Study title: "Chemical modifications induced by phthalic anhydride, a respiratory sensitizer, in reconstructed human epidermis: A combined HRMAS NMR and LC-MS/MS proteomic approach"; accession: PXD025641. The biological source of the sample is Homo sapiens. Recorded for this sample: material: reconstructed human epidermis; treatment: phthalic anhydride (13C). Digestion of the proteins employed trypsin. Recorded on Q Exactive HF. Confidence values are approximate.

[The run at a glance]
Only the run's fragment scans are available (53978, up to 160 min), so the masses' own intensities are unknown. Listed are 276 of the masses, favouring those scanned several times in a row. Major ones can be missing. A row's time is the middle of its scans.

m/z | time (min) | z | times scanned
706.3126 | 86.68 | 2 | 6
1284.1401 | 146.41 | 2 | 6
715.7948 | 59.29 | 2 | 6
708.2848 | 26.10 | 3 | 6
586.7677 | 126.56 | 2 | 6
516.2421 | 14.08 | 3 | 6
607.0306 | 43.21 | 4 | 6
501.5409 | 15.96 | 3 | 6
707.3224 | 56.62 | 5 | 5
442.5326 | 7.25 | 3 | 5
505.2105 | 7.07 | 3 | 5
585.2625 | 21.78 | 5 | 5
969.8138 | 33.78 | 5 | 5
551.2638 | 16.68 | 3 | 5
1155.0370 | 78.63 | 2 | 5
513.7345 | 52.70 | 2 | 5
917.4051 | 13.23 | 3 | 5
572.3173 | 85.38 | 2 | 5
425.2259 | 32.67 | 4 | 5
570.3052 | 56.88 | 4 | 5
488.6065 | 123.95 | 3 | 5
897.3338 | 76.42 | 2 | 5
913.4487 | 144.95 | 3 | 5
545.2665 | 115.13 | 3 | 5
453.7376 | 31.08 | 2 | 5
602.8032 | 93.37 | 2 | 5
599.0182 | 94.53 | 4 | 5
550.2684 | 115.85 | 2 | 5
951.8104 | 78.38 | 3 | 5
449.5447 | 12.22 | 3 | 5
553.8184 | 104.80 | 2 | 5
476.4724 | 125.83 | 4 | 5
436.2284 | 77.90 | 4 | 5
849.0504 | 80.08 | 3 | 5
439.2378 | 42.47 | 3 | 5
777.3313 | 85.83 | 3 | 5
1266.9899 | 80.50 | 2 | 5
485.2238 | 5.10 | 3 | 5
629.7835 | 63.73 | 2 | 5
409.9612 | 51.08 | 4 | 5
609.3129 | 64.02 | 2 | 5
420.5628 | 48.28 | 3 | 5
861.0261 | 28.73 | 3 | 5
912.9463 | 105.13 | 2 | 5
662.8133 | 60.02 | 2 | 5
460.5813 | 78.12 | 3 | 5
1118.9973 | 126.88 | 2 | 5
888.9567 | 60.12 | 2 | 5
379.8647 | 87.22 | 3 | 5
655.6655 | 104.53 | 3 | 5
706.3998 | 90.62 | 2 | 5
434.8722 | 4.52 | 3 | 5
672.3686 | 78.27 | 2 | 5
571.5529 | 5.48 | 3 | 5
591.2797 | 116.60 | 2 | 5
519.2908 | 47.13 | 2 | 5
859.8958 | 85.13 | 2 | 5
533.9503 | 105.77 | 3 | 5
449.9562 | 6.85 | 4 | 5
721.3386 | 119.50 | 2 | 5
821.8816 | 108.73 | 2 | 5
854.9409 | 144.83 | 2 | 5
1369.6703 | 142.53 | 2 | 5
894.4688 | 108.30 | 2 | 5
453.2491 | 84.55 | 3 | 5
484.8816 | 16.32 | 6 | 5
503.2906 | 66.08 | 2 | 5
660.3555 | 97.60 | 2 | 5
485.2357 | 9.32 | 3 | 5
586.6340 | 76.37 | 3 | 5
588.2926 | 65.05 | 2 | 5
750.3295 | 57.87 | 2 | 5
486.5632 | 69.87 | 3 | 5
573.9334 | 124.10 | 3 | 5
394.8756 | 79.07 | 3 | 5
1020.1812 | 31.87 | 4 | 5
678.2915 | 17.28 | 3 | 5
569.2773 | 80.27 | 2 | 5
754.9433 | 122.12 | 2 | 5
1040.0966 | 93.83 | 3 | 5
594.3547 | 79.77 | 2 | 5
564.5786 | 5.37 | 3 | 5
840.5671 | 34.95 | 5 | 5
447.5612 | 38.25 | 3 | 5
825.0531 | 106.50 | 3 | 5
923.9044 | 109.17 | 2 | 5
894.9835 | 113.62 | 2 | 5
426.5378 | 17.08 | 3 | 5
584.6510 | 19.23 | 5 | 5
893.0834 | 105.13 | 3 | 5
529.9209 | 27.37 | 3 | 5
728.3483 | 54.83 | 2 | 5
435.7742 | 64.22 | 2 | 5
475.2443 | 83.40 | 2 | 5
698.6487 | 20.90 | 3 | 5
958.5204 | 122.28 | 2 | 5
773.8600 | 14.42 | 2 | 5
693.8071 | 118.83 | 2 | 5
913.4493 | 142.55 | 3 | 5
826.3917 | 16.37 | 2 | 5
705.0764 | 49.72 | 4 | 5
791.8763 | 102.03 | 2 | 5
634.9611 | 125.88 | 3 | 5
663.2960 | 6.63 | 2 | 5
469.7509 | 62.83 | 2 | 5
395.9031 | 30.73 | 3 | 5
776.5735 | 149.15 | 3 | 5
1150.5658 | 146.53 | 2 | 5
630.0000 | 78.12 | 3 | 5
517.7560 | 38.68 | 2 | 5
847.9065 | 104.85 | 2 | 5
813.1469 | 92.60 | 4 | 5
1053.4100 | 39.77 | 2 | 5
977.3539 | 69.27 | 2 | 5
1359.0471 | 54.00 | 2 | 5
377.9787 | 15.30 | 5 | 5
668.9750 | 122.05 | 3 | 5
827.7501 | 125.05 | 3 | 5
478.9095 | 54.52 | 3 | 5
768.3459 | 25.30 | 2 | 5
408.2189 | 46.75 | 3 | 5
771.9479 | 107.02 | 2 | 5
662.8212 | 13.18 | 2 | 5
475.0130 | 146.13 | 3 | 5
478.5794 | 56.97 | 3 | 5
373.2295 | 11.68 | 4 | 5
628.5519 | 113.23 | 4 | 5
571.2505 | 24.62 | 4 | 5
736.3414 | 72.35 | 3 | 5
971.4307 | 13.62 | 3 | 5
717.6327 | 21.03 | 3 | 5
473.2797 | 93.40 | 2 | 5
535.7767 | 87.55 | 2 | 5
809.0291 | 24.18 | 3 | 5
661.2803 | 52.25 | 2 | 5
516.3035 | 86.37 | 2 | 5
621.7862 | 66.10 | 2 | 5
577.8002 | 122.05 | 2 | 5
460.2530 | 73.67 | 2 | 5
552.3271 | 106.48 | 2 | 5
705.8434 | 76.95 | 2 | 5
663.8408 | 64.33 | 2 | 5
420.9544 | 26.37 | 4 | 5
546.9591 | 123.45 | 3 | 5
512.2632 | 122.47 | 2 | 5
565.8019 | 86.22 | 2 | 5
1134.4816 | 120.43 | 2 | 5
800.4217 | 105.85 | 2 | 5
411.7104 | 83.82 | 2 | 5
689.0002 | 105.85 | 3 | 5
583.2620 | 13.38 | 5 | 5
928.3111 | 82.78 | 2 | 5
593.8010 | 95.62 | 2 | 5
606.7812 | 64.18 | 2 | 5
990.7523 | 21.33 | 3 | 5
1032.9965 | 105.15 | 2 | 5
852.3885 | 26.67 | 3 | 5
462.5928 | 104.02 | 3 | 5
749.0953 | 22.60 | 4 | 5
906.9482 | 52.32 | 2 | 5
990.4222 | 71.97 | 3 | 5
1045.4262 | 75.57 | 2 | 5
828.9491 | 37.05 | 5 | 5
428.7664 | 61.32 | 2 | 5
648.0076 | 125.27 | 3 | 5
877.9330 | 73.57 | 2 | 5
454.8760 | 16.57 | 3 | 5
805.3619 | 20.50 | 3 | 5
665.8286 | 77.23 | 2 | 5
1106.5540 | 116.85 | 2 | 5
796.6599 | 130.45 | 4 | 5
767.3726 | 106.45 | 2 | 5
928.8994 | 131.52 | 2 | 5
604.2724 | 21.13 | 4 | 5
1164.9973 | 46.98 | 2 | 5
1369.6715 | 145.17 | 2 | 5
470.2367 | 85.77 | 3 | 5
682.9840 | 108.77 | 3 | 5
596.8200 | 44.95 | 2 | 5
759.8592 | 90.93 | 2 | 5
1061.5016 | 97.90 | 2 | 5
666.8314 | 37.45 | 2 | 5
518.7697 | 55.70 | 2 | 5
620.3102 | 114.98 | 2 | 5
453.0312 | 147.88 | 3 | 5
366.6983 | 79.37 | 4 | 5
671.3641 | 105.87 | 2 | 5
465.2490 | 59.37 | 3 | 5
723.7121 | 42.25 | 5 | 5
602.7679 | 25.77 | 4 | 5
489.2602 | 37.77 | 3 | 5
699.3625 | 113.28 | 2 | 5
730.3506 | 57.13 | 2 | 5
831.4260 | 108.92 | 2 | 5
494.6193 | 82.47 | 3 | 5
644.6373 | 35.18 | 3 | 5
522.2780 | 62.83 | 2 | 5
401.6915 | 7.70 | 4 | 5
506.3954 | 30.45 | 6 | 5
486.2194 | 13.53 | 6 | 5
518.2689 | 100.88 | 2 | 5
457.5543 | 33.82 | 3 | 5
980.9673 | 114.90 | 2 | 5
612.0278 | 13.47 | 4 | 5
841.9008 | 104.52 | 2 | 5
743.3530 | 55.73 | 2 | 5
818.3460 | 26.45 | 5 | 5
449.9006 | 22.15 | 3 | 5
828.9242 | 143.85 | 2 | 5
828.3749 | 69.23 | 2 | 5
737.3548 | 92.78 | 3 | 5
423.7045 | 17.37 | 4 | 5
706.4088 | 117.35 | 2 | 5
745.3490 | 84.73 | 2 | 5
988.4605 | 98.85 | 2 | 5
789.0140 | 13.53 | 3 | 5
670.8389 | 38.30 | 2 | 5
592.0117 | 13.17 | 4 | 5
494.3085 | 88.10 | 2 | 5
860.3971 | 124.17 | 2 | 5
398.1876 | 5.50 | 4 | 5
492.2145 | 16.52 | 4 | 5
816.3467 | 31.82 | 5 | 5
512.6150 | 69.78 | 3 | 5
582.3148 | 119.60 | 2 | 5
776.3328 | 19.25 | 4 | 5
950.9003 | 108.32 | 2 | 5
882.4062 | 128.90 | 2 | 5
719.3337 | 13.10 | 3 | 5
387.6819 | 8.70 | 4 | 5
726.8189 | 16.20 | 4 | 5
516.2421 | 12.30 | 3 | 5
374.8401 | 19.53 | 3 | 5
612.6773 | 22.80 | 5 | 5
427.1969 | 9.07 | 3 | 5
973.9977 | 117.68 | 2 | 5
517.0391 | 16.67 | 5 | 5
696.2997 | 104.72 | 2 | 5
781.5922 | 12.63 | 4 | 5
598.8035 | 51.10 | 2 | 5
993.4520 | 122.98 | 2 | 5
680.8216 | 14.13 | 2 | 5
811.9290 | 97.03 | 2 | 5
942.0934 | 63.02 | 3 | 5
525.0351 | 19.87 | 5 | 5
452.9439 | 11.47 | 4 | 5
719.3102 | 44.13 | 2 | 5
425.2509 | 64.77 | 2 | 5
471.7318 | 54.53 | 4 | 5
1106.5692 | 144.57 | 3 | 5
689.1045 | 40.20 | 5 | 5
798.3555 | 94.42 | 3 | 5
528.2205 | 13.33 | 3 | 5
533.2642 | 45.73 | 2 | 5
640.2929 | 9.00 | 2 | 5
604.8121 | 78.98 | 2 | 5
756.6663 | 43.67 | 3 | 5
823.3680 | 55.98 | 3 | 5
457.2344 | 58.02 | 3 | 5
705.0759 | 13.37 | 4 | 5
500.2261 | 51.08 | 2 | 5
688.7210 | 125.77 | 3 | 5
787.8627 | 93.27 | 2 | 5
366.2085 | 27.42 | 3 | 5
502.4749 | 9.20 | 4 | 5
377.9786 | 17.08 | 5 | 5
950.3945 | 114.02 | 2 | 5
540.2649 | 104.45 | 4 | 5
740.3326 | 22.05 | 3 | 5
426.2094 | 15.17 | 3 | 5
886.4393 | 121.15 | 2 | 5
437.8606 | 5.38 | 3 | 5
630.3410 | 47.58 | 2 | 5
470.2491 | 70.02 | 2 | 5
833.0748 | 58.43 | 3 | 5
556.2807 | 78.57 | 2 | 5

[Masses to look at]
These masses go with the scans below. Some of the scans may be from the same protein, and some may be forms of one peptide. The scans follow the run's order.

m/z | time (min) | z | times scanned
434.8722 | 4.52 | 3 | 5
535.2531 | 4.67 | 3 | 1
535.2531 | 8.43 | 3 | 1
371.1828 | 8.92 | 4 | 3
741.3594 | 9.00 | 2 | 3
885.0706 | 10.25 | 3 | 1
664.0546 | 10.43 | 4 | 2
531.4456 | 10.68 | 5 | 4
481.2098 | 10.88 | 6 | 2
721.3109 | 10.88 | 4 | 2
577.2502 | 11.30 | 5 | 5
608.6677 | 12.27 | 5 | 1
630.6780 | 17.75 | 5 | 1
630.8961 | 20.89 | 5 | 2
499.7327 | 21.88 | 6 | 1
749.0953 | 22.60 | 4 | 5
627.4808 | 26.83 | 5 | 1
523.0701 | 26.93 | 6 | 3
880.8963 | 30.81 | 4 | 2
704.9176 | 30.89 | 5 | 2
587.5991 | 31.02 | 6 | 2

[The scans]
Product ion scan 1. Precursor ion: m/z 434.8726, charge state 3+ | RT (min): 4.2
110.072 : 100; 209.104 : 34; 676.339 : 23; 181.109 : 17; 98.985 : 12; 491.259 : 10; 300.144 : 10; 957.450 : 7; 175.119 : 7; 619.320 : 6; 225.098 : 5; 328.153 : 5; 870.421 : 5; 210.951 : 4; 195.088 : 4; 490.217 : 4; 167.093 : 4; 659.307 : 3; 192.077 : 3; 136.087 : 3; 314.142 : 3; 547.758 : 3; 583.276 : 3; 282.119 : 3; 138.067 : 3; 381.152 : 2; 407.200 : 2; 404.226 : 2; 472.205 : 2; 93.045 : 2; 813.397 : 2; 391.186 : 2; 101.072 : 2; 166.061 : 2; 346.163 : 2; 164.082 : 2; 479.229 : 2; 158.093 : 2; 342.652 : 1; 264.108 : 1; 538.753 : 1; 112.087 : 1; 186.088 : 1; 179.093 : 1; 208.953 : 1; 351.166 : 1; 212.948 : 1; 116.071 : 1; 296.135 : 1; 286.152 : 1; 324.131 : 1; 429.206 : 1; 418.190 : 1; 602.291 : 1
Plausible peptides:
1) HAHSGHGQSTQR [99%]
Protein: Filaggrin-2 (FLG2, Q5D862)
What each peak is:
101.07 → immonium Q
110.07 → immonium H
112.09 → immonium R-NH3
158.09 → y1-NH3
167.09 → internal GH-CO
175.12 → y1
181.11 → a2
186.09 → internal GQ
195.09 → internal GH
209.10 → b2
225.10 → internal HS
264.11 → internal HSG-H2O
282.12 → internal HSG
286.15 → y2-NH3
296.14 → internal AHS
314.14 → b6++
328.15 → b3-H2O
342.65 → b7++
346.16 → b3
404.23 → y3
407.20 → y7++
472.21 → b5-H2O
479.23 → y9++
490.22 → b5
491.26 → y4
538.75 → y10-H2O++
547.76 → y10++
583.28 → y11++
602.29 → y5-NH3
619.32 → y5
659.31 → y6-NH3
676.34 → y6
813.40 → y7
870.42 → y8
957.45 → y9

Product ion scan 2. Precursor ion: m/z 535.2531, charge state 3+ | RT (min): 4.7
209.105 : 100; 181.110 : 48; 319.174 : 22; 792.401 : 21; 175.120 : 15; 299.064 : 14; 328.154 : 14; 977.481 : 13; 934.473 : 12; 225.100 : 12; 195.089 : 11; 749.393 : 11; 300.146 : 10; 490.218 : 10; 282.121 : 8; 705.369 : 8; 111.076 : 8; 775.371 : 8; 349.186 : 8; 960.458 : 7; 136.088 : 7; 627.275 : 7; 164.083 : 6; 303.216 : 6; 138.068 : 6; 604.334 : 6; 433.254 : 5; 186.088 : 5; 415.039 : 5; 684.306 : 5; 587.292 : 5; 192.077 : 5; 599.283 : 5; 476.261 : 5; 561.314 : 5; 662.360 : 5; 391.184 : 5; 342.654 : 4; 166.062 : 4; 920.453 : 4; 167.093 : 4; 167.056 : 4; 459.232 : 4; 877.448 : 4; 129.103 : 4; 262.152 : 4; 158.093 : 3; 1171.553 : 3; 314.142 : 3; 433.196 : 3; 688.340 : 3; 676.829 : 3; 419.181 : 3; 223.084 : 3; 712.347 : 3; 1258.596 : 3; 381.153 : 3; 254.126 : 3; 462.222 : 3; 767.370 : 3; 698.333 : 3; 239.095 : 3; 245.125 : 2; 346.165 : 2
Compared with scan 1, the neutral mass is about 301.14 Da heavier. The peaks in common include scan 1's b2, b3, b5, b6++, b7++ and y1. Moved by the same mass: that scan's y3 to 705.37 (y6 here), y4 to 792.40 (y7 here), y5 to 920.45 (y8 here), y6 to 977.48 (y9 here), y9 to 1258.60 (y12 here).
Plausible peptides:
1) HAHSGHGQSTQR(+0.98)GSR [90%]
Protein: Filaggrin-2 (FLG2, Q5D862)
What each peak is:
158.09 → y1-NH3
167.09 → internal GH-CO
175.12 → y1
181.11 → a2
186.09 → internal GQ
195.09 → internal GH
209.11 → b2
225.10 → internal HS
245.13 → y2-NH3
262.15 → y2
282.12 → internal HSG
314.14 → b6++
319.17 → y3
328.15 → b3-H2O
342.65 → b7++
346.17 → b3
419.18 → internal HSGH
433.20 → b4
459.23 → y4-NH3
462.22 → a5
476.26 → y4
490.22 → b5
587.29 → y5-NH3
599.28 → a6
627.28 → b6
684.31 → b7
688.34 → y6-NH3
698.33 → y13++
705.37 → y6
775.37 → y7-NH3
792.40 → y7
920.45 → y8
960.46 → y9-NH3
977.48 → y9
1258.60 → y12

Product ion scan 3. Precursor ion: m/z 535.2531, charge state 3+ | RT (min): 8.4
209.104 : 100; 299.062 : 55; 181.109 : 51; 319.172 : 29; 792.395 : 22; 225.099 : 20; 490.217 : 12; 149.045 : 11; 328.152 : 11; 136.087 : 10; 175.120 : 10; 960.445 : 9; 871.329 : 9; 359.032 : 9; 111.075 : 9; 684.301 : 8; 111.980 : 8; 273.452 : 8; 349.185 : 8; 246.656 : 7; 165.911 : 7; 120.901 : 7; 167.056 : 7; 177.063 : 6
Plausible peptides:
1) HAHSGHGQSTQ(+0.98)RGSR [45%]
2) HAHSGHGQ(+0.98)STQRGSR [5%]
3) other [50%]
Protein: Filaggrin-2 (FLG2, Q5D862), if the peptide is right
What each peak is for the first candidate:
175.12 → y1
181.11 → a2
209.10 → b2
225.10 → internal HS
319.17 → y3
328.15 → b3-H2O
490.22 → b5
684.30 → b7
792.40 → y7
960.45 → y9-NH3

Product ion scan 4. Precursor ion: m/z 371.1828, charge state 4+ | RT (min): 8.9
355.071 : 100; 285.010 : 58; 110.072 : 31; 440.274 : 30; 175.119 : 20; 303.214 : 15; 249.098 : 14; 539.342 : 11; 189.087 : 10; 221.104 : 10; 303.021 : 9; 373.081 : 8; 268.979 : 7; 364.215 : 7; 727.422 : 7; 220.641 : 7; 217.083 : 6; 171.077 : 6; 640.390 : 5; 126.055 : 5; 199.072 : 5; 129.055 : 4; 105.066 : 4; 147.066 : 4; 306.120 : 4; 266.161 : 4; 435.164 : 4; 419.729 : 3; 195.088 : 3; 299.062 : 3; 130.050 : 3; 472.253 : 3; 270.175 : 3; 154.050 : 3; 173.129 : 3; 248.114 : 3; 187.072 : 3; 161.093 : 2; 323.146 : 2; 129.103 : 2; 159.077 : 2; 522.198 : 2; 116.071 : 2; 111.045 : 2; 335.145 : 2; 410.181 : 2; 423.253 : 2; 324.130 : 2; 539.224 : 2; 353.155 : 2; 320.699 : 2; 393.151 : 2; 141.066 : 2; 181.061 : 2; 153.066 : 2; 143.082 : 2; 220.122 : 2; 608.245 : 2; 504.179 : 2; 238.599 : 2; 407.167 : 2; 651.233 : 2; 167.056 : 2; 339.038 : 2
Plausible peptides:
1) SQHGESESTVHKR [99%]
Protein: Filaggrin-2 (FLG2, Q5D862)
What each peak is:
110.07 → immonium H
175.12 → y1
199.07 → b2-NH3
220.64 → y3++
270.18 → y4++
303.21 → y2
306.12 → internal HGE-H2O
320.70 → y5++
323.15 → internal QHG
324.13 → internal HGE
335.15 → b3-H2O
353.16 → b3
364.22 → y6++
393.15 → b4-NH3
410.18 → b4
419.73 → y7-H2O++
440.27 → y3
472.25 → y8++
522.20 → b5-NH3
539.22 → b5
539.34 → y4
608.25 → b6-H2O
640.39 → y5
727.42 → y6

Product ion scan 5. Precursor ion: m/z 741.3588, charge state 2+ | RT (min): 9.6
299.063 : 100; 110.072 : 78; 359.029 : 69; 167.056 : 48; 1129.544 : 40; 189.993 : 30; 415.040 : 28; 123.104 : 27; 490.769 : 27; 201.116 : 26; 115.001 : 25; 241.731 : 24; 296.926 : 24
Plausible peptides:
1) SQHGESESTVHKR [60%]
2) other [40%]
Protein: Filaggrin-2 (FLG2, Q5D862), if the peptide is right
What each peak is:
110.07 → immonium H
1129.54 → y10

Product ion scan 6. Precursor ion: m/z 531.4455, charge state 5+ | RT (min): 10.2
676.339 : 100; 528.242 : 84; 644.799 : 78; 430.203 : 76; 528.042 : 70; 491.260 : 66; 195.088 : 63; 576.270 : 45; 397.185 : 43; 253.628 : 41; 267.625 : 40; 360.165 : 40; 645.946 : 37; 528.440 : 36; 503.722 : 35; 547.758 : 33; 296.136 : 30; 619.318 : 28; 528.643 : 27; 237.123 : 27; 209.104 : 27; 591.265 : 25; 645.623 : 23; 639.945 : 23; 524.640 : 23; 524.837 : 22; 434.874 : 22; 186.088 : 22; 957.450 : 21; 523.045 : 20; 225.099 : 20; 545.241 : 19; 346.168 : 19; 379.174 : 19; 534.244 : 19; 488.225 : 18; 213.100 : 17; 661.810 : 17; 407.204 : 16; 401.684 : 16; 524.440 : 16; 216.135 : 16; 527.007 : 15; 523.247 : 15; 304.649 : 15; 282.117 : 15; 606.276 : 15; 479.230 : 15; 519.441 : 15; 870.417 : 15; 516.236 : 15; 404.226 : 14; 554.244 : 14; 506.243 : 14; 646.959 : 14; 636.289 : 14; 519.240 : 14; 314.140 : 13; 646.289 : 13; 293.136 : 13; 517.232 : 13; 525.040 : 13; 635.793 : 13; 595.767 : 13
Plausible peptides:
1) HGTTHGQTADTTRHGHSGHGQSTQR selected as M+1 [95%]
Protein: Filaggrin-2 (FLG2, Q5D862)
What each peak is:
186.09 → internal GQ
195.09 → b2
225.10 → internal HS
267.63 → b5++
296.14 → b3
360.17 → b7++
379.17 → b4-H2O
397.19 → b4
401.68 → b8-H2O++
404.23 → y3
407.20 → y7++
430.20 → y12+++
479.23 → y9++
491.26 → y4
503.72 → b10++
516.24 → b5-H2O
534.24 → b5
545.24 → b11-H2O++
547.76 → y10++
554.24 → b11++
576.27 → y11++
591.27 → b6
595.77 → b12-H2O++
619.32 → y5
635.79 → y12-H2O++
636.29 → y12-NH3++
644.80 → y12++
676.34 → y6
870.42 → y8
957.45 → y9

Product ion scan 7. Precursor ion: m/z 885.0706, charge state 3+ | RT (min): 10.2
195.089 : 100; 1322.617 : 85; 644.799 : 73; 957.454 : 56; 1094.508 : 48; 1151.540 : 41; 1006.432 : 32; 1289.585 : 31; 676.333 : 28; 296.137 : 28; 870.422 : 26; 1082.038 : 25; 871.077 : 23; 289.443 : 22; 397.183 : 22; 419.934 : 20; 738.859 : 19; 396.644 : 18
Plausible peptides:
1) HGTTHGQTADTTRHGHSGHGQSTQR selected as M+1 [60%]
2) HGTTHGQTGDTTRHAHSGHGQSTQR selected as M+1 [20%]
3) HGTTHGQ(+0.98)TADTTRHGHSGHGQSTQR [10%]
Protein: Filaggrin-2 (FLG2, Q5D862), if the peptide is right
What each peak is for the first candidate:
195.09 → b2
296.14 → b3
397.18 → b4
644.80 → y12++
676.33 → y6
870.42 → y8
957.45 → y9
1006.43 → b10
1094.51 → y10
1151.54 → y11

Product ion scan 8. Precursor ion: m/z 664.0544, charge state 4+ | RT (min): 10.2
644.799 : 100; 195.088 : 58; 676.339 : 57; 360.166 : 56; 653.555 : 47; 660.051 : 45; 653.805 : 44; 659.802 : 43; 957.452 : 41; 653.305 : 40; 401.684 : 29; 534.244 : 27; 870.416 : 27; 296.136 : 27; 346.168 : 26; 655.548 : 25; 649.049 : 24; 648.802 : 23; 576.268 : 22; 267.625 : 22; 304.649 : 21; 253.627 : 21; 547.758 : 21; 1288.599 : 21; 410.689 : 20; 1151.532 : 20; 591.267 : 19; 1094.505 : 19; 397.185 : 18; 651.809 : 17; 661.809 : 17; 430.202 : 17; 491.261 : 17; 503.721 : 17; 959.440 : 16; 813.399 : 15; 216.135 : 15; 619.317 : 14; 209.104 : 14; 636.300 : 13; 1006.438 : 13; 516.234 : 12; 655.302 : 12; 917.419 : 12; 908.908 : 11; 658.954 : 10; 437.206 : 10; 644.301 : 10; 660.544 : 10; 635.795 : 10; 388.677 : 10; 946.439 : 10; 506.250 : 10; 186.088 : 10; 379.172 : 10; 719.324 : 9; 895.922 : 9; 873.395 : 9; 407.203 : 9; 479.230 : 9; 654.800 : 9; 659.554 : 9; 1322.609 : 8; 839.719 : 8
Plausible peptides:
1) HGTTHGQTADTTR(+0.98)HGHSGHGQSTQR [90%]
Protein: Filaggrin-2 (FLG2, Q5D862)
What each peak is:
186.09 → internal GQ
195.09 → b2
267.63 → b5++
296.14 → b3
360.17 → b7++
379.17 → b4-H2O
397.19 → b4
401.68 → b8-H2O++
407.20 → y7++
410.69 → b8++
430.20 → y12+++
437.21 → b9-H2O++
479.23 → y9++
491.26 → y4
503.72 → b10++
506.25 → a5
516.23 → b5-H2O
534.24 → b5
547.76 → y10++
576.27 → y11++
591.27 → b6
619.32 → y5
635.80 → y12-H2O++
636.30 → y12-H2O++ isotope
644.80 → y12++
659.55 → prec-H2O++++
659.80 → prec-NH3++++
660.05 → prec-NH3++++ isotope
676.34 → y6
719.32 → b7
813.40 → y7
870.42 → y8
873.40 → b9-H2O
908.91 → y17-NH3++
917.42 → y17++
957.45 → y9
959.44 → y18-NH3++
1006.44 → b10
1094.51 → y10
1151.53 → y11
1288.60 → y12

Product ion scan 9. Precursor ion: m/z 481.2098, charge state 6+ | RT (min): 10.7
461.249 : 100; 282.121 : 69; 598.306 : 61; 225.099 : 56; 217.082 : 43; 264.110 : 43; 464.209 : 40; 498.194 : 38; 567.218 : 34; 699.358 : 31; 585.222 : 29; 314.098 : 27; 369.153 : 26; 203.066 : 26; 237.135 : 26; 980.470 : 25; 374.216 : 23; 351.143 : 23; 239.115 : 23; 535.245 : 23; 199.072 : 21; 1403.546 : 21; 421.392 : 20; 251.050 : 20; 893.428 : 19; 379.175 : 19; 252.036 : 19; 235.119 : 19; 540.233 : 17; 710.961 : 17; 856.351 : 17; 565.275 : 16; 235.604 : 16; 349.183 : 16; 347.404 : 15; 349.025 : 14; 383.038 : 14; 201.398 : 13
Plausible peptides:
1) SGHSESSDSEVHSGGSHTHSGHTHSQAR [90%]
Protein: Filaggrin-2 (FLG2, Q5D862)
What each peak is:
199.07 → internal SE-H2O
203.07 → internal SD
217.08 → internal SE
225.10 → internal HS
237.14 → internal VH
239.12 → internal HT
264.11 → b3-H2O
282.12 → b3
351.14 → b4-H2O
369.15 → b4
374.22 → y3
461.25 → y4
498.19 → b5
567.22 → b6-H2O
585.22 → b6
598.31 → y5
699.36 → y6
893.43 → y8
980.47 → y9

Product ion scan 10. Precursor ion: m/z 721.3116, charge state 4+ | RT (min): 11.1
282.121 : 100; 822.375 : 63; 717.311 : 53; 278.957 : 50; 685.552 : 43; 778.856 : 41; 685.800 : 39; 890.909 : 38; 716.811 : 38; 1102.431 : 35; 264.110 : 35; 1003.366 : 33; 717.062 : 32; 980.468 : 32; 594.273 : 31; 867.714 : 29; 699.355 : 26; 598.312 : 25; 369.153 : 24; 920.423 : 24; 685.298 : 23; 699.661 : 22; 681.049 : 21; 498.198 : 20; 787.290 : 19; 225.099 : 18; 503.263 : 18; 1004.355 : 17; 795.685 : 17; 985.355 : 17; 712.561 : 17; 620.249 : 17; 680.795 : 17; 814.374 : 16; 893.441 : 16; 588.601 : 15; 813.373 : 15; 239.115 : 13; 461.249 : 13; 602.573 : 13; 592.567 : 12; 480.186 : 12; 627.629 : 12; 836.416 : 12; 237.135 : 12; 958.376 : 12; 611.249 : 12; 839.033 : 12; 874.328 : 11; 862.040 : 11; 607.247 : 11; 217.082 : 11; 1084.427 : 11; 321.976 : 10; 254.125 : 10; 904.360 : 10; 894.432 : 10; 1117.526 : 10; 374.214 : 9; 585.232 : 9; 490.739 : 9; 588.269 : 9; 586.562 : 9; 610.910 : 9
The same neutral mass as scan 9, in a different charge state and at about the same time. Shared peaks include that scan's b5, b6, y3, y4, y5, y6, y8 and y9.
Plausible peptides:
1) SGHSESSDSEVHSGGSHTHSGHTHSQAR [99%]
Protein: Filaggrin-2 (FLG2, Q5D862)
What each peak is:
217.08 → internal SE
225.10 → internal HS
237.14 → internal VH
239.12 → internal HT
254.13 → a3
264.11 → b3-H2O
282.12 → b3
369.15 → b4
374.21 → y3
461.25 → y4
480.19 → b5-H2O
490.74 → y9++
498.20 → b5
585.23 → b6
594.27 → y17+++
598.31 → y5
611.25 → b12-H2O++
620.25 → b12++
685.30 → y26++++
685.55 → y26++++ isotope
685.80 → y26++++ 2nd isotope
699.36 → y6
716.81 → prec-H2O++++
717.06 → prec-NH3++++
717.31 → prec-NH3++++ isotope
778.86 → y15++
787.29 → b8
795.69 → y23+++
813.37 → y16-H2O++
822.38 → y16++
836.42 → y7
867.71 → y25+++
874.33 → b9
890.91 → y17++
893.44 → y8
980.47 → y9
985.36 → b10-H2O
1003.37 → b10
1084.43 → b11-H2O
1102.43 → b11
1117.53 → y10

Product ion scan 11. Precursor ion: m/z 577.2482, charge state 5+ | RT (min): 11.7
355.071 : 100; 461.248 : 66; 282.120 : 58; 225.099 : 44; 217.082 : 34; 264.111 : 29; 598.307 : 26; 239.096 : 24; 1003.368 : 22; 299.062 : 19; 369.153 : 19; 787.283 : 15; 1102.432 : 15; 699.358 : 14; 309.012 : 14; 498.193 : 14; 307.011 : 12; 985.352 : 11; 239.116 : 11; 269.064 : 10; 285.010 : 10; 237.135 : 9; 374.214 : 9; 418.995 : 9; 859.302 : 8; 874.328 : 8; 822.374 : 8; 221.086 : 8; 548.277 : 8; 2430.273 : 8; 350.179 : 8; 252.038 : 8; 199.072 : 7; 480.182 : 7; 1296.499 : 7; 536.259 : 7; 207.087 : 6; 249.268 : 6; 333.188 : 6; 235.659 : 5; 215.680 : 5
The same neutral mass as scan 9, in a different charge state. Shared peaks include that scan's b3, b4, b5, y3, y4, y5 and y6.
Plausible peptides:
1) SGHSESSDSEVHSGGSHTHSGHTHSQAR [90%]
Protein: Filaggrin-2 (FLG2, Q5D862)
What each peak is:
199.07 → internal SE-H2O
207.09 → internal HS-H2O
217.08 → internal SE
225.10 → internal HS
237.14 → internal VH
239.12 → internal HT
264.11 → b3-H2O
282.12 → b3
350.18 → y6++
369.15 → b4
374.21 → y3
461.25 → y4
480.18 → b5-H2O
498.19 → b5
598.31 → y5
699.36 → y6
787.28 → b8
822.37 → y16++
874.33 → b9
985.35 → b10-H2O
1003.37 → b10
1102.43 → b11

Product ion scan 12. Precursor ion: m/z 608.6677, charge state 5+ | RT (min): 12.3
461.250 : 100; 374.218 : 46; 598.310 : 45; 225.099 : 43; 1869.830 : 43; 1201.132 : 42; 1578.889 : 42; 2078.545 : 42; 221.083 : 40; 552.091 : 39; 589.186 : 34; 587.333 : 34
Plausible peptides:
1) RSGHSESSDSEVHSGGSHTHSGHTHSQAR selected as M+1 [60%]
2) other [40%]
Protein: Filaggrin-2 (FLG2, Q5D862), if the peptide is right
What each peak is:
374.22 → y3
461.25 → y4
598.31 → y5

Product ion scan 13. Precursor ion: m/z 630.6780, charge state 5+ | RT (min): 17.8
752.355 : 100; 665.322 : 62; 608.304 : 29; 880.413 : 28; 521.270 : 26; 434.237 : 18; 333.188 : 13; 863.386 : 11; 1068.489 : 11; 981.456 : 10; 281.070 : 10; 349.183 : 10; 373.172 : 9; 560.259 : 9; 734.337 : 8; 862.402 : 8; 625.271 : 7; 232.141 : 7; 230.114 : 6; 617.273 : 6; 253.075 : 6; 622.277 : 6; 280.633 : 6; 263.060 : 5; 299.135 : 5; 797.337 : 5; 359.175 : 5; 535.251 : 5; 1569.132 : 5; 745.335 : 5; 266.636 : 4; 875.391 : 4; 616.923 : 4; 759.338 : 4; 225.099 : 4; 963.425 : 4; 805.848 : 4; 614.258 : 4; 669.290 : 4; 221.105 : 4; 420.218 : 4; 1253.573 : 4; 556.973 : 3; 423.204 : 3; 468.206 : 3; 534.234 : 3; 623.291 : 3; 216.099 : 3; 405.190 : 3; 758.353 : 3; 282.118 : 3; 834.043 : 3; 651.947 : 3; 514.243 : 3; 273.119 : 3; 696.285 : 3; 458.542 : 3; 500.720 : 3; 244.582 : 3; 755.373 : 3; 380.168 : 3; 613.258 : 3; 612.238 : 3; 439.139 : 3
Plausible peptides:
1) (+26.02)-HGTTHGQTGDTSGHSQSGHGQSTQSGSSTTGR [90%]
Protein: Filaggrin-2 (FLG2, Q5D862)
What each peak is:
216.10 → internal SQ
221.11 → b2
225.10 → internal HS
230.11 → internal QT
232.14 → y2
273.12 → internal QSG
280.63 → b5++
282.12 → internal SGH
333.19 → y3
373.17 → b7++
380.17 → internal GHGQ
405.19 → b4-H2O
423.20 → b4
434.24 → y4
500.72 → b10-H2O++
521.27 → y5
560.26 → b5
608.30 → y6
617.27 → b6
651.95 → b20+++
665.32 → y7
734.34 → y8-H2O
745.34 → b7
752.36 → y8
759.34 → y16-NH3++
862.40 → y9-H2O
863.39 → y9-NH3
875.39 → y18++
880.41 → y9
963.43 → y20-H2O++
981.46 → y10
1068.49 → y11
1253.57 → y13

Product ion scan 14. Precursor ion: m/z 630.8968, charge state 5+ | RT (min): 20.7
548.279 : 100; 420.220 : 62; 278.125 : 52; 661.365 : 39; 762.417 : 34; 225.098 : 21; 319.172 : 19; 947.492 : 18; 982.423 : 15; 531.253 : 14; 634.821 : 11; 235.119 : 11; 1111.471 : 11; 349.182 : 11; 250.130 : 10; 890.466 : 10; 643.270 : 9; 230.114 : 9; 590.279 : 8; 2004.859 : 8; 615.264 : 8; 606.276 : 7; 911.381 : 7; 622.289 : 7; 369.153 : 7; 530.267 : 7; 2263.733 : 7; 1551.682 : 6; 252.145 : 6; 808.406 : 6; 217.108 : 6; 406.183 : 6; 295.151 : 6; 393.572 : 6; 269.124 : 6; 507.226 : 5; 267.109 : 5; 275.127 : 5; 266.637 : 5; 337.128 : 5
Plausible peptides:
1) RHQTTHGQTGDTTEHGHPSHGQTIQTGSR selected as M+1 [40%]
2) RHQ(+0.98)TTHGQTGDTTEHGHPSHGQTIQTGSR [30%]
3) RHQTTHGQ(+0.98)TGDTTEHGHPSHGQTIQTGSR [20%]
A deamidated peptide is hard to tell from a heavier isotope of the unmodified one.
Protein: Filaggrin-2 (FLG2, Q5D862)
What each peak is for the first candidate:
225.10 → internal SH
230.11 → internal QT
235.12 → internal HP
267.11 → internal EH
319.17 → y3
420.22 → y4
530.27 → y5-H2O
531.25 → y5-NH3
548.28 → y5
634.82 → y12++
661.37 → y6
762.42 → y7
890.47 → y8
947.49 → y9

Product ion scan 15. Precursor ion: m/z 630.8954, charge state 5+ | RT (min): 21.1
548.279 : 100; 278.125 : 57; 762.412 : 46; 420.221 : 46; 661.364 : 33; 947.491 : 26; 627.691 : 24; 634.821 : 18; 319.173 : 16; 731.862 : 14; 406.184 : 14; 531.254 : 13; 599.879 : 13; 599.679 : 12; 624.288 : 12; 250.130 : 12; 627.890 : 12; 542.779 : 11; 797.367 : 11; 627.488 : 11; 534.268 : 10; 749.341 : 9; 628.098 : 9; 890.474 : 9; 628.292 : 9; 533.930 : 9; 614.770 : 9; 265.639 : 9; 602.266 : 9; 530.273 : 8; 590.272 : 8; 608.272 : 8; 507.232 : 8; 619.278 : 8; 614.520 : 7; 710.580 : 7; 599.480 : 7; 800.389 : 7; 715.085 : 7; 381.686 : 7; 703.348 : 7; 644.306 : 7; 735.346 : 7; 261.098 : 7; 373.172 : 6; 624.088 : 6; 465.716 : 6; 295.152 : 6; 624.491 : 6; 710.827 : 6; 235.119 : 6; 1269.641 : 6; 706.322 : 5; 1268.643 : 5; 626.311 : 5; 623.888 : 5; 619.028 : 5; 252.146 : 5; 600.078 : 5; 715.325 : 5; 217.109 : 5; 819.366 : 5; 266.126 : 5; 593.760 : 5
Plausible peptides:
1) R(+0.98)HQTTHGQTGDTTEHGHPSHGQTIQTGSR [90%]
Protein: Filaggrin-2 (FLG2, Q5D862)
What each peak is:
235.12 → internal HP
265.64 → y5-H2O++
266.13 → internal HQ
278.13 → b2-NH3
295.15 → b2
319.17 → y3
373.17 → b6-NH3++
381.69 → b6++
406.18 → b3-NH3
420.22 → y4
465.72 → b8-NH3++
507.23 → b4-NH3
530.27 → y5-H2O
531.25 → y5-NH3
533.93 → y15+++
534.27 → y10-NH3++
542.78 → y10++
548.28 → y5
599.48 → y28^5
599.68 → y28^5 isotope
599.88 → y28^5 2nd isotope
600.08 → y28^5 3rd isotope
602.27 → b11-NH3++
626.31 → y12-NH3++
627.49 → prec-NH3^5
627.69 → prec-NH3^5 isotope
627.89 → prec-NH3^5 2nd isotope
634.82 → y12++
644.31 → y18+++
661.36 → y6
703.35 → y13++
731.86 → y14++
735.35 → y21+++
762.41 → y7
800.39 → y15++
890.47 → y8
947.49 → y9
1268.64 → y12
1269.64 → y12 isotope

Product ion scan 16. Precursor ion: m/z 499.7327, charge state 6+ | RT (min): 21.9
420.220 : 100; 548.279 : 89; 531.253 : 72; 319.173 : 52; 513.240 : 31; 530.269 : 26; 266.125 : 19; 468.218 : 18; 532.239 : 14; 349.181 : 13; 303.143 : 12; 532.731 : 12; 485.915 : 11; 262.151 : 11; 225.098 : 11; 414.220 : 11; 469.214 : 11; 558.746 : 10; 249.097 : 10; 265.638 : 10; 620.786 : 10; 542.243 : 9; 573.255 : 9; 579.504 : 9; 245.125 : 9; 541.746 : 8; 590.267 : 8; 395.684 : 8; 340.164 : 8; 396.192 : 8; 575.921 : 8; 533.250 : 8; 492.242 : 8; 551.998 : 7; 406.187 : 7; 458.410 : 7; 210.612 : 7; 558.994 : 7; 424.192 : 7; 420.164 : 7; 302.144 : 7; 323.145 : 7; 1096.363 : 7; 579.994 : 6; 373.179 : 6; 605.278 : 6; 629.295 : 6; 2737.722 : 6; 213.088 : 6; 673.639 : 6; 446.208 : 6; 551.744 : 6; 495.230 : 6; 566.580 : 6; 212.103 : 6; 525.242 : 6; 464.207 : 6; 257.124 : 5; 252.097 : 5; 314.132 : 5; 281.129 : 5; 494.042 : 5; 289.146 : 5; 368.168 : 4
Relative to scan 15, this peptide measures about 157.09 Da lighter. Recurring here: that scan's y3, y4 and y5. Shifted by that mass, divided by the ion's charge: that scan's b6++ to 303.14 (b5++ here).
Plausible peptides:
1) HQTTHGQTGDTTEHGHPSHGQTIQTGSR [90%]
Protein: Filaggrin-2 (FLG2, Q5D862)
What each peak is:
210.61 → y4++
225.10 → internal SH
245.13 → y2-NH3
249.10 → b2-NH3
262.15 → y2
265.64 → y5-H2O++
266.13 → b2
302.14 → y3-NH3
303.14 → b5++
319.17 → y3
323.15 → b6-NH3++
340.16 → internal TTH
395.68 → b7++
420.22 → y4
424.19 → internal THGQ
446.21 → b8++
468.22 → b4
530.27 → y5-H2O
531.25 → y5-NH3
548.28 → y5
575.92 → b16+++
605.28 → b5

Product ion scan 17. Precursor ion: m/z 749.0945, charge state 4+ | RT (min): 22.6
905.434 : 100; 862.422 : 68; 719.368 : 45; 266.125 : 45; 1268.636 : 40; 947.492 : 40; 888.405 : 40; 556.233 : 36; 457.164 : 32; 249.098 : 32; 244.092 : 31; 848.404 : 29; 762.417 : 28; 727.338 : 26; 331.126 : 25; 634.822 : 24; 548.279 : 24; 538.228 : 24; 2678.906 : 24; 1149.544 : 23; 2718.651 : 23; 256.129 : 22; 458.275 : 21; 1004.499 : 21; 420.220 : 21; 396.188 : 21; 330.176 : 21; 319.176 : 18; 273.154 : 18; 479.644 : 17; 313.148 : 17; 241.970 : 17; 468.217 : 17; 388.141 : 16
Same neutral mass as scan 16, in a different charge state. The peaks in common include that scan's b2, b4, y3, y4 and y5.
Plausible peptides:
1) HQTTHGQTGDTTEHGHPSHGQTIQTGSR [90%]
Protein: Filaggrin-2 (FLG2, Q5D862)
What each peak is:
249.10 → b2-NH3
266.13 → b2
319.18 → y3
420.22 → y4
468.22 → b4
548.28 → y5
634.82 → y12++
762.42 → y7
947.49 → y9
1268.64 → y12

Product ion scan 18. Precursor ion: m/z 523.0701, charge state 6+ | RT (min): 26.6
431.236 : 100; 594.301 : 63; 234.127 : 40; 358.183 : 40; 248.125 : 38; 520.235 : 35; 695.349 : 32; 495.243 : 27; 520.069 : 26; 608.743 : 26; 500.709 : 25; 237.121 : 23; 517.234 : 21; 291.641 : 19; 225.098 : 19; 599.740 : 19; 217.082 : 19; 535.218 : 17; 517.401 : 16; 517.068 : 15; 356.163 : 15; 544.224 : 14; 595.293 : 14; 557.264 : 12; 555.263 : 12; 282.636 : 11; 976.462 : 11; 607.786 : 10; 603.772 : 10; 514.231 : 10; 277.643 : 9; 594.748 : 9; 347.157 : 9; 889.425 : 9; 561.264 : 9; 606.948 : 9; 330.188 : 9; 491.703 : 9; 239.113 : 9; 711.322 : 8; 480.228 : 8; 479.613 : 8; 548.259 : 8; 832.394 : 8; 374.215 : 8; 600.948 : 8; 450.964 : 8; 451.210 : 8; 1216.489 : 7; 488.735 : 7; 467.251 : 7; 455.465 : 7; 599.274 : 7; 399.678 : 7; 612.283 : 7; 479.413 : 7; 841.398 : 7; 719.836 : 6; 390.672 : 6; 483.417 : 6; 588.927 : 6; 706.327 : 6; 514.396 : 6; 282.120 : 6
Plausible peptides:
1) RGSGHSESSDSEVHSGVSHTHSGHTYGQAR [99%]
Protein: Filaggrin-2 (FLG2, Q5D862)
What each peak is:
217.08 → internal SE
225.10 → internal HS
239.11 → internal HT
248.13 → b5++
282.12 → internal SGH
282.64 → b6-H2O++
291.64 → b6++
330.19 → a4
347.16 → b7-H2O++
356.16 → b7++
358.18 → b4
374.22 → y3
390.67 → b8-H2O++
399.68 → b8++
431.24 → y4
451.21 → y12+++
467.25 → a5
480.23 → y13+++
488.74 → y9++
491.70 → b10-H2O++
495.24 → b5
500.71 → b10++
520.07 → prec-H2O^6
520.24 → prec-NH3^6
535.22 → b11-H2O++
544.22 → b11++
548.26 → y10-H2O++
557.26 → y10++
561.26 → y16+++
594.30 → y5
599.27 → y11-NH3++
599.74 → b12-H2O++
606.95 → y17+++
607.79 → y11++
608.74 → b12++
695.35 → y6
711.32 → b7
719.84 → y13++
841.40 → y16++
889.43 → y8
976.46 → y9
1216.49 → b12

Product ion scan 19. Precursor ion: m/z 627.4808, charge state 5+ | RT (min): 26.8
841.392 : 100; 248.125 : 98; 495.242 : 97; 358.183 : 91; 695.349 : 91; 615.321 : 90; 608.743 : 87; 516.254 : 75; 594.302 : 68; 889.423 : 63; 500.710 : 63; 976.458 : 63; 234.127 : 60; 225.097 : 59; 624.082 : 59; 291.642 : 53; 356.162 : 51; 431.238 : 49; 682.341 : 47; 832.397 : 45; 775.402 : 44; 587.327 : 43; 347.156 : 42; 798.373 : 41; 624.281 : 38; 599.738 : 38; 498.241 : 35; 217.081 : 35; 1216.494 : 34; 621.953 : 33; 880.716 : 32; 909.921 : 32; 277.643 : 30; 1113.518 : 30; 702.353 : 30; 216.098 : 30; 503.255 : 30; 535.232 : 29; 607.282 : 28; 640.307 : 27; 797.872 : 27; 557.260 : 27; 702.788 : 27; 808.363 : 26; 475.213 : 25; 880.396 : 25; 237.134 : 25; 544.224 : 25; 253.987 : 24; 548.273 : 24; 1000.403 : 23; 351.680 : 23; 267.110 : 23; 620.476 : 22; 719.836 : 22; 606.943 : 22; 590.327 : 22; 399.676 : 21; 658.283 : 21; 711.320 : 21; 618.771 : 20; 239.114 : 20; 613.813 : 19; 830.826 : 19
Same neutral mass as scan 18, at another charge and at about the same time. The peaks in common include scan 18's y5, y6, y8, y9, y10++, y13++, y16++ and y17+++.
Plausible peptides:
1) RGSGHSESSDSEVHSGVSHTHSGHTYGQAR [99%]
Protein: Filaggrin-2 (FLG2, Q5D862)
What each peak is:
217.08 → internal SE
225.10 → internal HS
237.13 → internal VH
239.11 → internal HT
248.13 → b5++
291.64 → b6++
347.16 → b7-H2O++
356.16 → b7++
358.18 → b4
399.68 → b8++
431.24 → y4
495.24 → b5
500.71 → b10++
544.22 → b11++
557.26 → y10++
594.30 → y5
599.74 → b12-H2O++
606.94 → y17+++
607.28 → y17+++ isotope
608.74 → b12++
624.08 → prec-NH3^5
624.28 → prec-NH3^5 isotope
658.28 → b13++
695.35 → y6
711.32 → b7
719.84 → y13++
797.87 → y15++
798.37 → y15++ isotope
808.36 → y23+++
832.40 → y7
841.39 → y16++
880.40 → y25+++
889.42 → y8
909.92 → y17++
976.46 → y9
1000.40 → b10
1113.52 → y10
1216.49 → b12

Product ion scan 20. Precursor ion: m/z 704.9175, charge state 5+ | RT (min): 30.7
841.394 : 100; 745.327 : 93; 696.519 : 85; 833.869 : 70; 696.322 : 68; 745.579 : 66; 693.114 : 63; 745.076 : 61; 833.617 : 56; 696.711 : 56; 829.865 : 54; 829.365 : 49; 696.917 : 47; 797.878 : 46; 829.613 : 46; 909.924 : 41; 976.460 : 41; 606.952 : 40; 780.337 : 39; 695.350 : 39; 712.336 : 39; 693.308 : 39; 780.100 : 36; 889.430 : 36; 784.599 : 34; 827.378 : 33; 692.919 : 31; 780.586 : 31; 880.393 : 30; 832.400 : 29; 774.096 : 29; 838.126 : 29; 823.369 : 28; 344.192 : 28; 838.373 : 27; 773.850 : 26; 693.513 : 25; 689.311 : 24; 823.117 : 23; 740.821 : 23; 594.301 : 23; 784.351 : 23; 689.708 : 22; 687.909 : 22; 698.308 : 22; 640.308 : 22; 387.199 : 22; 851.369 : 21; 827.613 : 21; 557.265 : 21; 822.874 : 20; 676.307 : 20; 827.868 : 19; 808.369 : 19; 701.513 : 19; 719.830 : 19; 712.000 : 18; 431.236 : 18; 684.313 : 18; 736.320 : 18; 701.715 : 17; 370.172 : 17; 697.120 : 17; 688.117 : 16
Plausible peptides:
1) TAGRRGSGHSESSDSEVHSGVSHTHSGHTYGQAR selected as M+2 [90%]
Protein: Filaggrin-2 (FLG2, Q5D862)
What each peak is:
431.24 → y4
557.27 → y10++
594.30 → y5
606.95 → y17+++
676.31 → y12++
684.31 → b14-H2O++
693.31 → b14++
695.35 → y6
712.00 → y20+++
712.34 → y20+++ isotope
719.83 → y13++
797.88 → y15++
808.37 → y23+++
832.40 → y7
841.39 → y16++
851.37 → y24+++
880.39 → y25+++
889.43 → y8
909.92 → y17++
976.46 → y9

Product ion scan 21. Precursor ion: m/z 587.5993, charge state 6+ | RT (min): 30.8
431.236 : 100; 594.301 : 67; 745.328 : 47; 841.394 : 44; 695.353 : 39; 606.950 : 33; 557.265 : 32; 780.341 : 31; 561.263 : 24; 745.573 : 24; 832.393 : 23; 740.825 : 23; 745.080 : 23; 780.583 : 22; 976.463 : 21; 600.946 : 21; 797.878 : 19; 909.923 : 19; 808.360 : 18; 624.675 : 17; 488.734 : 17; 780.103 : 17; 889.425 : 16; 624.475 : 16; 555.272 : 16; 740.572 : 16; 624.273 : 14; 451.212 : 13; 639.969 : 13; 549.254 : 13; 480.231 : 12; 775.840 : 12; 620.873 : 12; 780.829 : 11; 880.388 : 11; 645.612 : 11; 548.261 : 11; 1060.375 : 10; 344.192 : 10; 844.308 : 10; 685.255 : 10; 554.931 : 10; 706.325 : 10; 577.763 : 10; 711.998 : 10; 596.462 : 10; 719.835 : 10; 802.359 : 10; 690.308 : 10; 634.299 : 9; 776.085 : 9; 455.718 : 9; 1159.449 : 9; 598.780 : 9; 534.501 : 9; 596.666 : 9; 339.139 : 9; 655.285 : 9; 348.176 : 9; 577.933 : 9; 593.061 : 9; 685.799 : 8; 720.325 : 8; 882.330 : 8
Plausible peptides:
1) TAGRRGSGHSESSDSEVHSGVSHTHSGHTYGQAR selected as M+2 [90%]
Protein: Filaggrin-2 (FLG2, Q5D862)
What each peak is:
339.14 → internal GSGH
348.18 → y6++
431.24 → y4
451.21 → y12+++
480.23 → y13+++
488.73 → y9++
548.26 → y10-H2O++
557.27 → y10++
561.26 → y16+++
594.30 → y5
598.78 → y11-H2O++
606.95 → y17+++
639.97 → y18+++
695.35 → y6
712.00 → y20+++
719.84 → y13++
797.88 → y15++
808.36 → y23+++
832.39 → y7
841.39 → y16++
880.39 → y25+++
889.43 → y8
909.92 → y17++
976.46 → y9

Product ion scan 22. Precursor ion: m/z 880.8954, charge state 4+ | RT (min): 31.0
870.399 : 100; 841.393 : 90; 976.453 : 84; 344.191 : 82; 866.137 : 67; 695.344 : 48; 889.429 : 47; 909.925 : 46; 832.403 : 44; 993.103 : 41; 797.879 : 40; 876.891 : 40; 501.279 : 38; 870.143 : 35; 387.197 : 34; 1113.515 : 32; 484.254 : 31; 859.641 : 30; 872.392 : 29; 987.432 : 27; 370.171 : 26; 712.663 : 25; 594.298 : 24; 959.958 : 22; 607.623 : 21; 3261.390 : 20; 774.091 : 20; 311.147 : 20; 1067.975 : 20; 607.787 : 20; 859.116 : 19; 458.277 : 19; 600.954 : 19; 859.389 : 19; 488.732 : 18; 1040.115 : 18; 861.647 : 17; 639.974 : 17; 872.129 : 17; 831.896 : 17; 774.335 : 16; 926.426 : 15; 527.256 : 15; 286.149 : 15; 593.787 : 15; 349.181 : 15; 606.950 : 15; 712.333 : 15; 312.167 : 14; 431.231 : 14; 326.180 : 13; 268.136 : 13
Plausible peptides:
1) TAGRRGSGHSESSDSEVHSGVSHTHSGHTYGQAR selected as M+2 [90%]
Protein: Filaggrin-2 (FLG2, Q5D862)
What each peak is:
431.23 → y4
484.25 → b10++
488.73 → y9++
594.30 → y5
606.95 → y17+++
607.79 → y11++
639.97 → y18+++
695.34 → y6
797.88 → y15++
832.40 → y7
841.39 → y16++
872.39 → y8-NH3
889.43 → y8
909.93 → y17++
976.45 → y9
993.10 → y29+++
1113.52 → y10

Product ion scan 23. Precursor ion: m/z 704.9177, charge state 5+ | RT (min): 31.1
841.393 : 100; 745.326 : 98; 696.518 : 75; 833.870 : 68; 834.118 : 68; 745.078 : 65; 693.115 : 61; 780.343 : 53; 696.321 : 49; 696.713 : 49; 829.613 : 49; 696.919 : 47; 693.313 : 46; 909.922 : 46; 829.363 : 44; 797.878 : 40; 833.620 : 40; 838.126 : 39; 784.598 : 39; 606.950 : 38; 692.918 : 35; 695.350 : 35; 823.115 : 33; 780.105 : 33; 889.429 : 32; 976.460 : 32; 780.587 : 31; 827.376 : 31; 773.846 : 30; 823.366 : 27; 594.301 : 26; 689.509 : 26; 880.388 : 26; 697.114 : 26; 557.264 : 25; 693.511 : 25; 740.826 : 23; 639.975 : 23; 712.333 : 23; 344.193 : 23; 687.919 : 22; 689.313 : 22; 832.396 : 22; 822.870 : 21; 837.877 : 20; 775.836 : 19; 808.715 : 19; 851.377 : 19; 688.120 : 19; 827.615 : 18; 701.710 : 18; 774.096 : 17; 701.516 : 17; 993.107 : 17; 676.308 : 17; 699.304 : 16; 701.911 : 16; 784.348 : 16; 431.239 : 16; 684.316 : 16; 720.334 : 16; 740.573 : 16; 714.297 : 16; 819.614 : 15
Plausible peptides:
1) TAGRRGSGHSESSDSEVHSGVSHTHSGHTYGQAR selected as M+2 [90%]
Protein: Filaggrin-2 (FLG2, Q5D862)
What each peak is:
431.24 → y4
557.26 → y10++
594.30 → y5
606.95 → y17+++
639.98 → y18+++
684.32 → y33^5
693.31 → b14++
695.35 → y6
797.88 → y15++
841.39 → y16++
851.38 → y24+++
880.39 → y25+++
889.43 → y8
909.92 → y17++
976.46 → y9
993.11 → y29+++

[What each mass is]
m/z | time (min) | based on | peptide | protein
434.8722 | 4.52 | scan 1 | HAHSGHGQSTQR | FLG2
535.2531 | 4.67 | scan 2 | HAHSGHGQSTQR(+0.98)GSR | FLG2
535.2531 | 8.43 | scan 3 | HAHSGHGQSTQ(+0.98)RGSR (only a guess) | FLG2, if the peptide is right
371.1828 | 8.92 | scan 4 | SQHGESESTVHKR | FLG2
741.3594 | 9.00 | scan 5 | SQHGESESTVHKR (uncertain) | FLG2, if the peptide is right
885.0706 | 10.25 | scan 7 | HGTTHGQTADTTRHGHSGHGQSTQR selected as M+1 (uncertain) | FLG2, if the peptide is right
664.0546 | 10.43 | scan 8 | HGTTHGQTADTTR(+0.98)HGHSGHGQSTQR | FLG2
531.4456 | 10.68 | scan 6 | HGTTHGQTADTTRHGHSGHGQSTQR selected as M+1 | FLG2
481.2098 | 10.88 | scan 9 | SGHSESSDSEVHSGGSHTHSGHTHSQAR | FLG2
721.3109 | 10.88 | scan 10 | SGHSESSDSEVHSGGSHTHSGHTHSQAR | FLG2
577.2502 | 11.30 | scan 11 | SGHSESSDSEVHSGGSHTHSGHTHSQAR | FLG2
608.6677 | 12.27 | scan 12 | RSGHSESSDSEVHSGGSHTHSGHTHSQAR selected as M+1 (uncertain) | FLG2, if the peptide is right
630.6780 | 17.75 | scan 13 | (+26.02)-HGTTHGQTGDTSGHSQSGHGQSTQSGSSTTGR | FLG2
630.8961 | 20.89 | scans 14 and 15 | R(+0.98)HQTTHGQTGDTTEHGHPSHGQTIQTGSR | FLG2
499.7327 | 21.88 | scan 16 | HQTTHGQTGDTTEHGHPSHGQTIQTGSR | FLG2
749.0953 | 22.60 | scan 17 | HQTTHGQTGDTTEHGHPSHGQTIQTGSR | FLG2
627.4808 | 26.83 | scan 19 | RGSGHSESSDSEVHSGVSHTHSGHTYGQAR | FLG2
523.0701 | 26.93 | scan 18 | RGSGHSESSDSEVHSGVSHTHSGHTYGQAR | FLG2
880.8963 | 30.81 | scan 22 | TAGRRGSGHSESSDSEVHSGVSHTHSGHTYGQAR selected as M+2 | FLG2
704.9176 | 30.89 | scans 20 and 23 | TAGRRGSGHSESSDSEVHSGVSHTHSGHTYGQAR selected as M+2 | FLG2
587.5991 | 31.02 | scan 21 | TAGRRGSGHSESSDSEVHSGVSHTHSGHTYGQAR selected as M+2 | FLG2

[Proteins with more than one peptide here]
- Scans 1, 2, 4, 6, 8, 9, 10, 11, 13, 14, 15, 16, 17, 18, 19, 20, 21, 22 and 23: 10 peptides of Filaggrin-2 (FLG2, Q5D862). These scans cover residues 1844-1875, 1878-1946, 1994-2018 and 2082-2130 of its 2391 residues. Scans 3, 5, 7 and 12 may belong here too.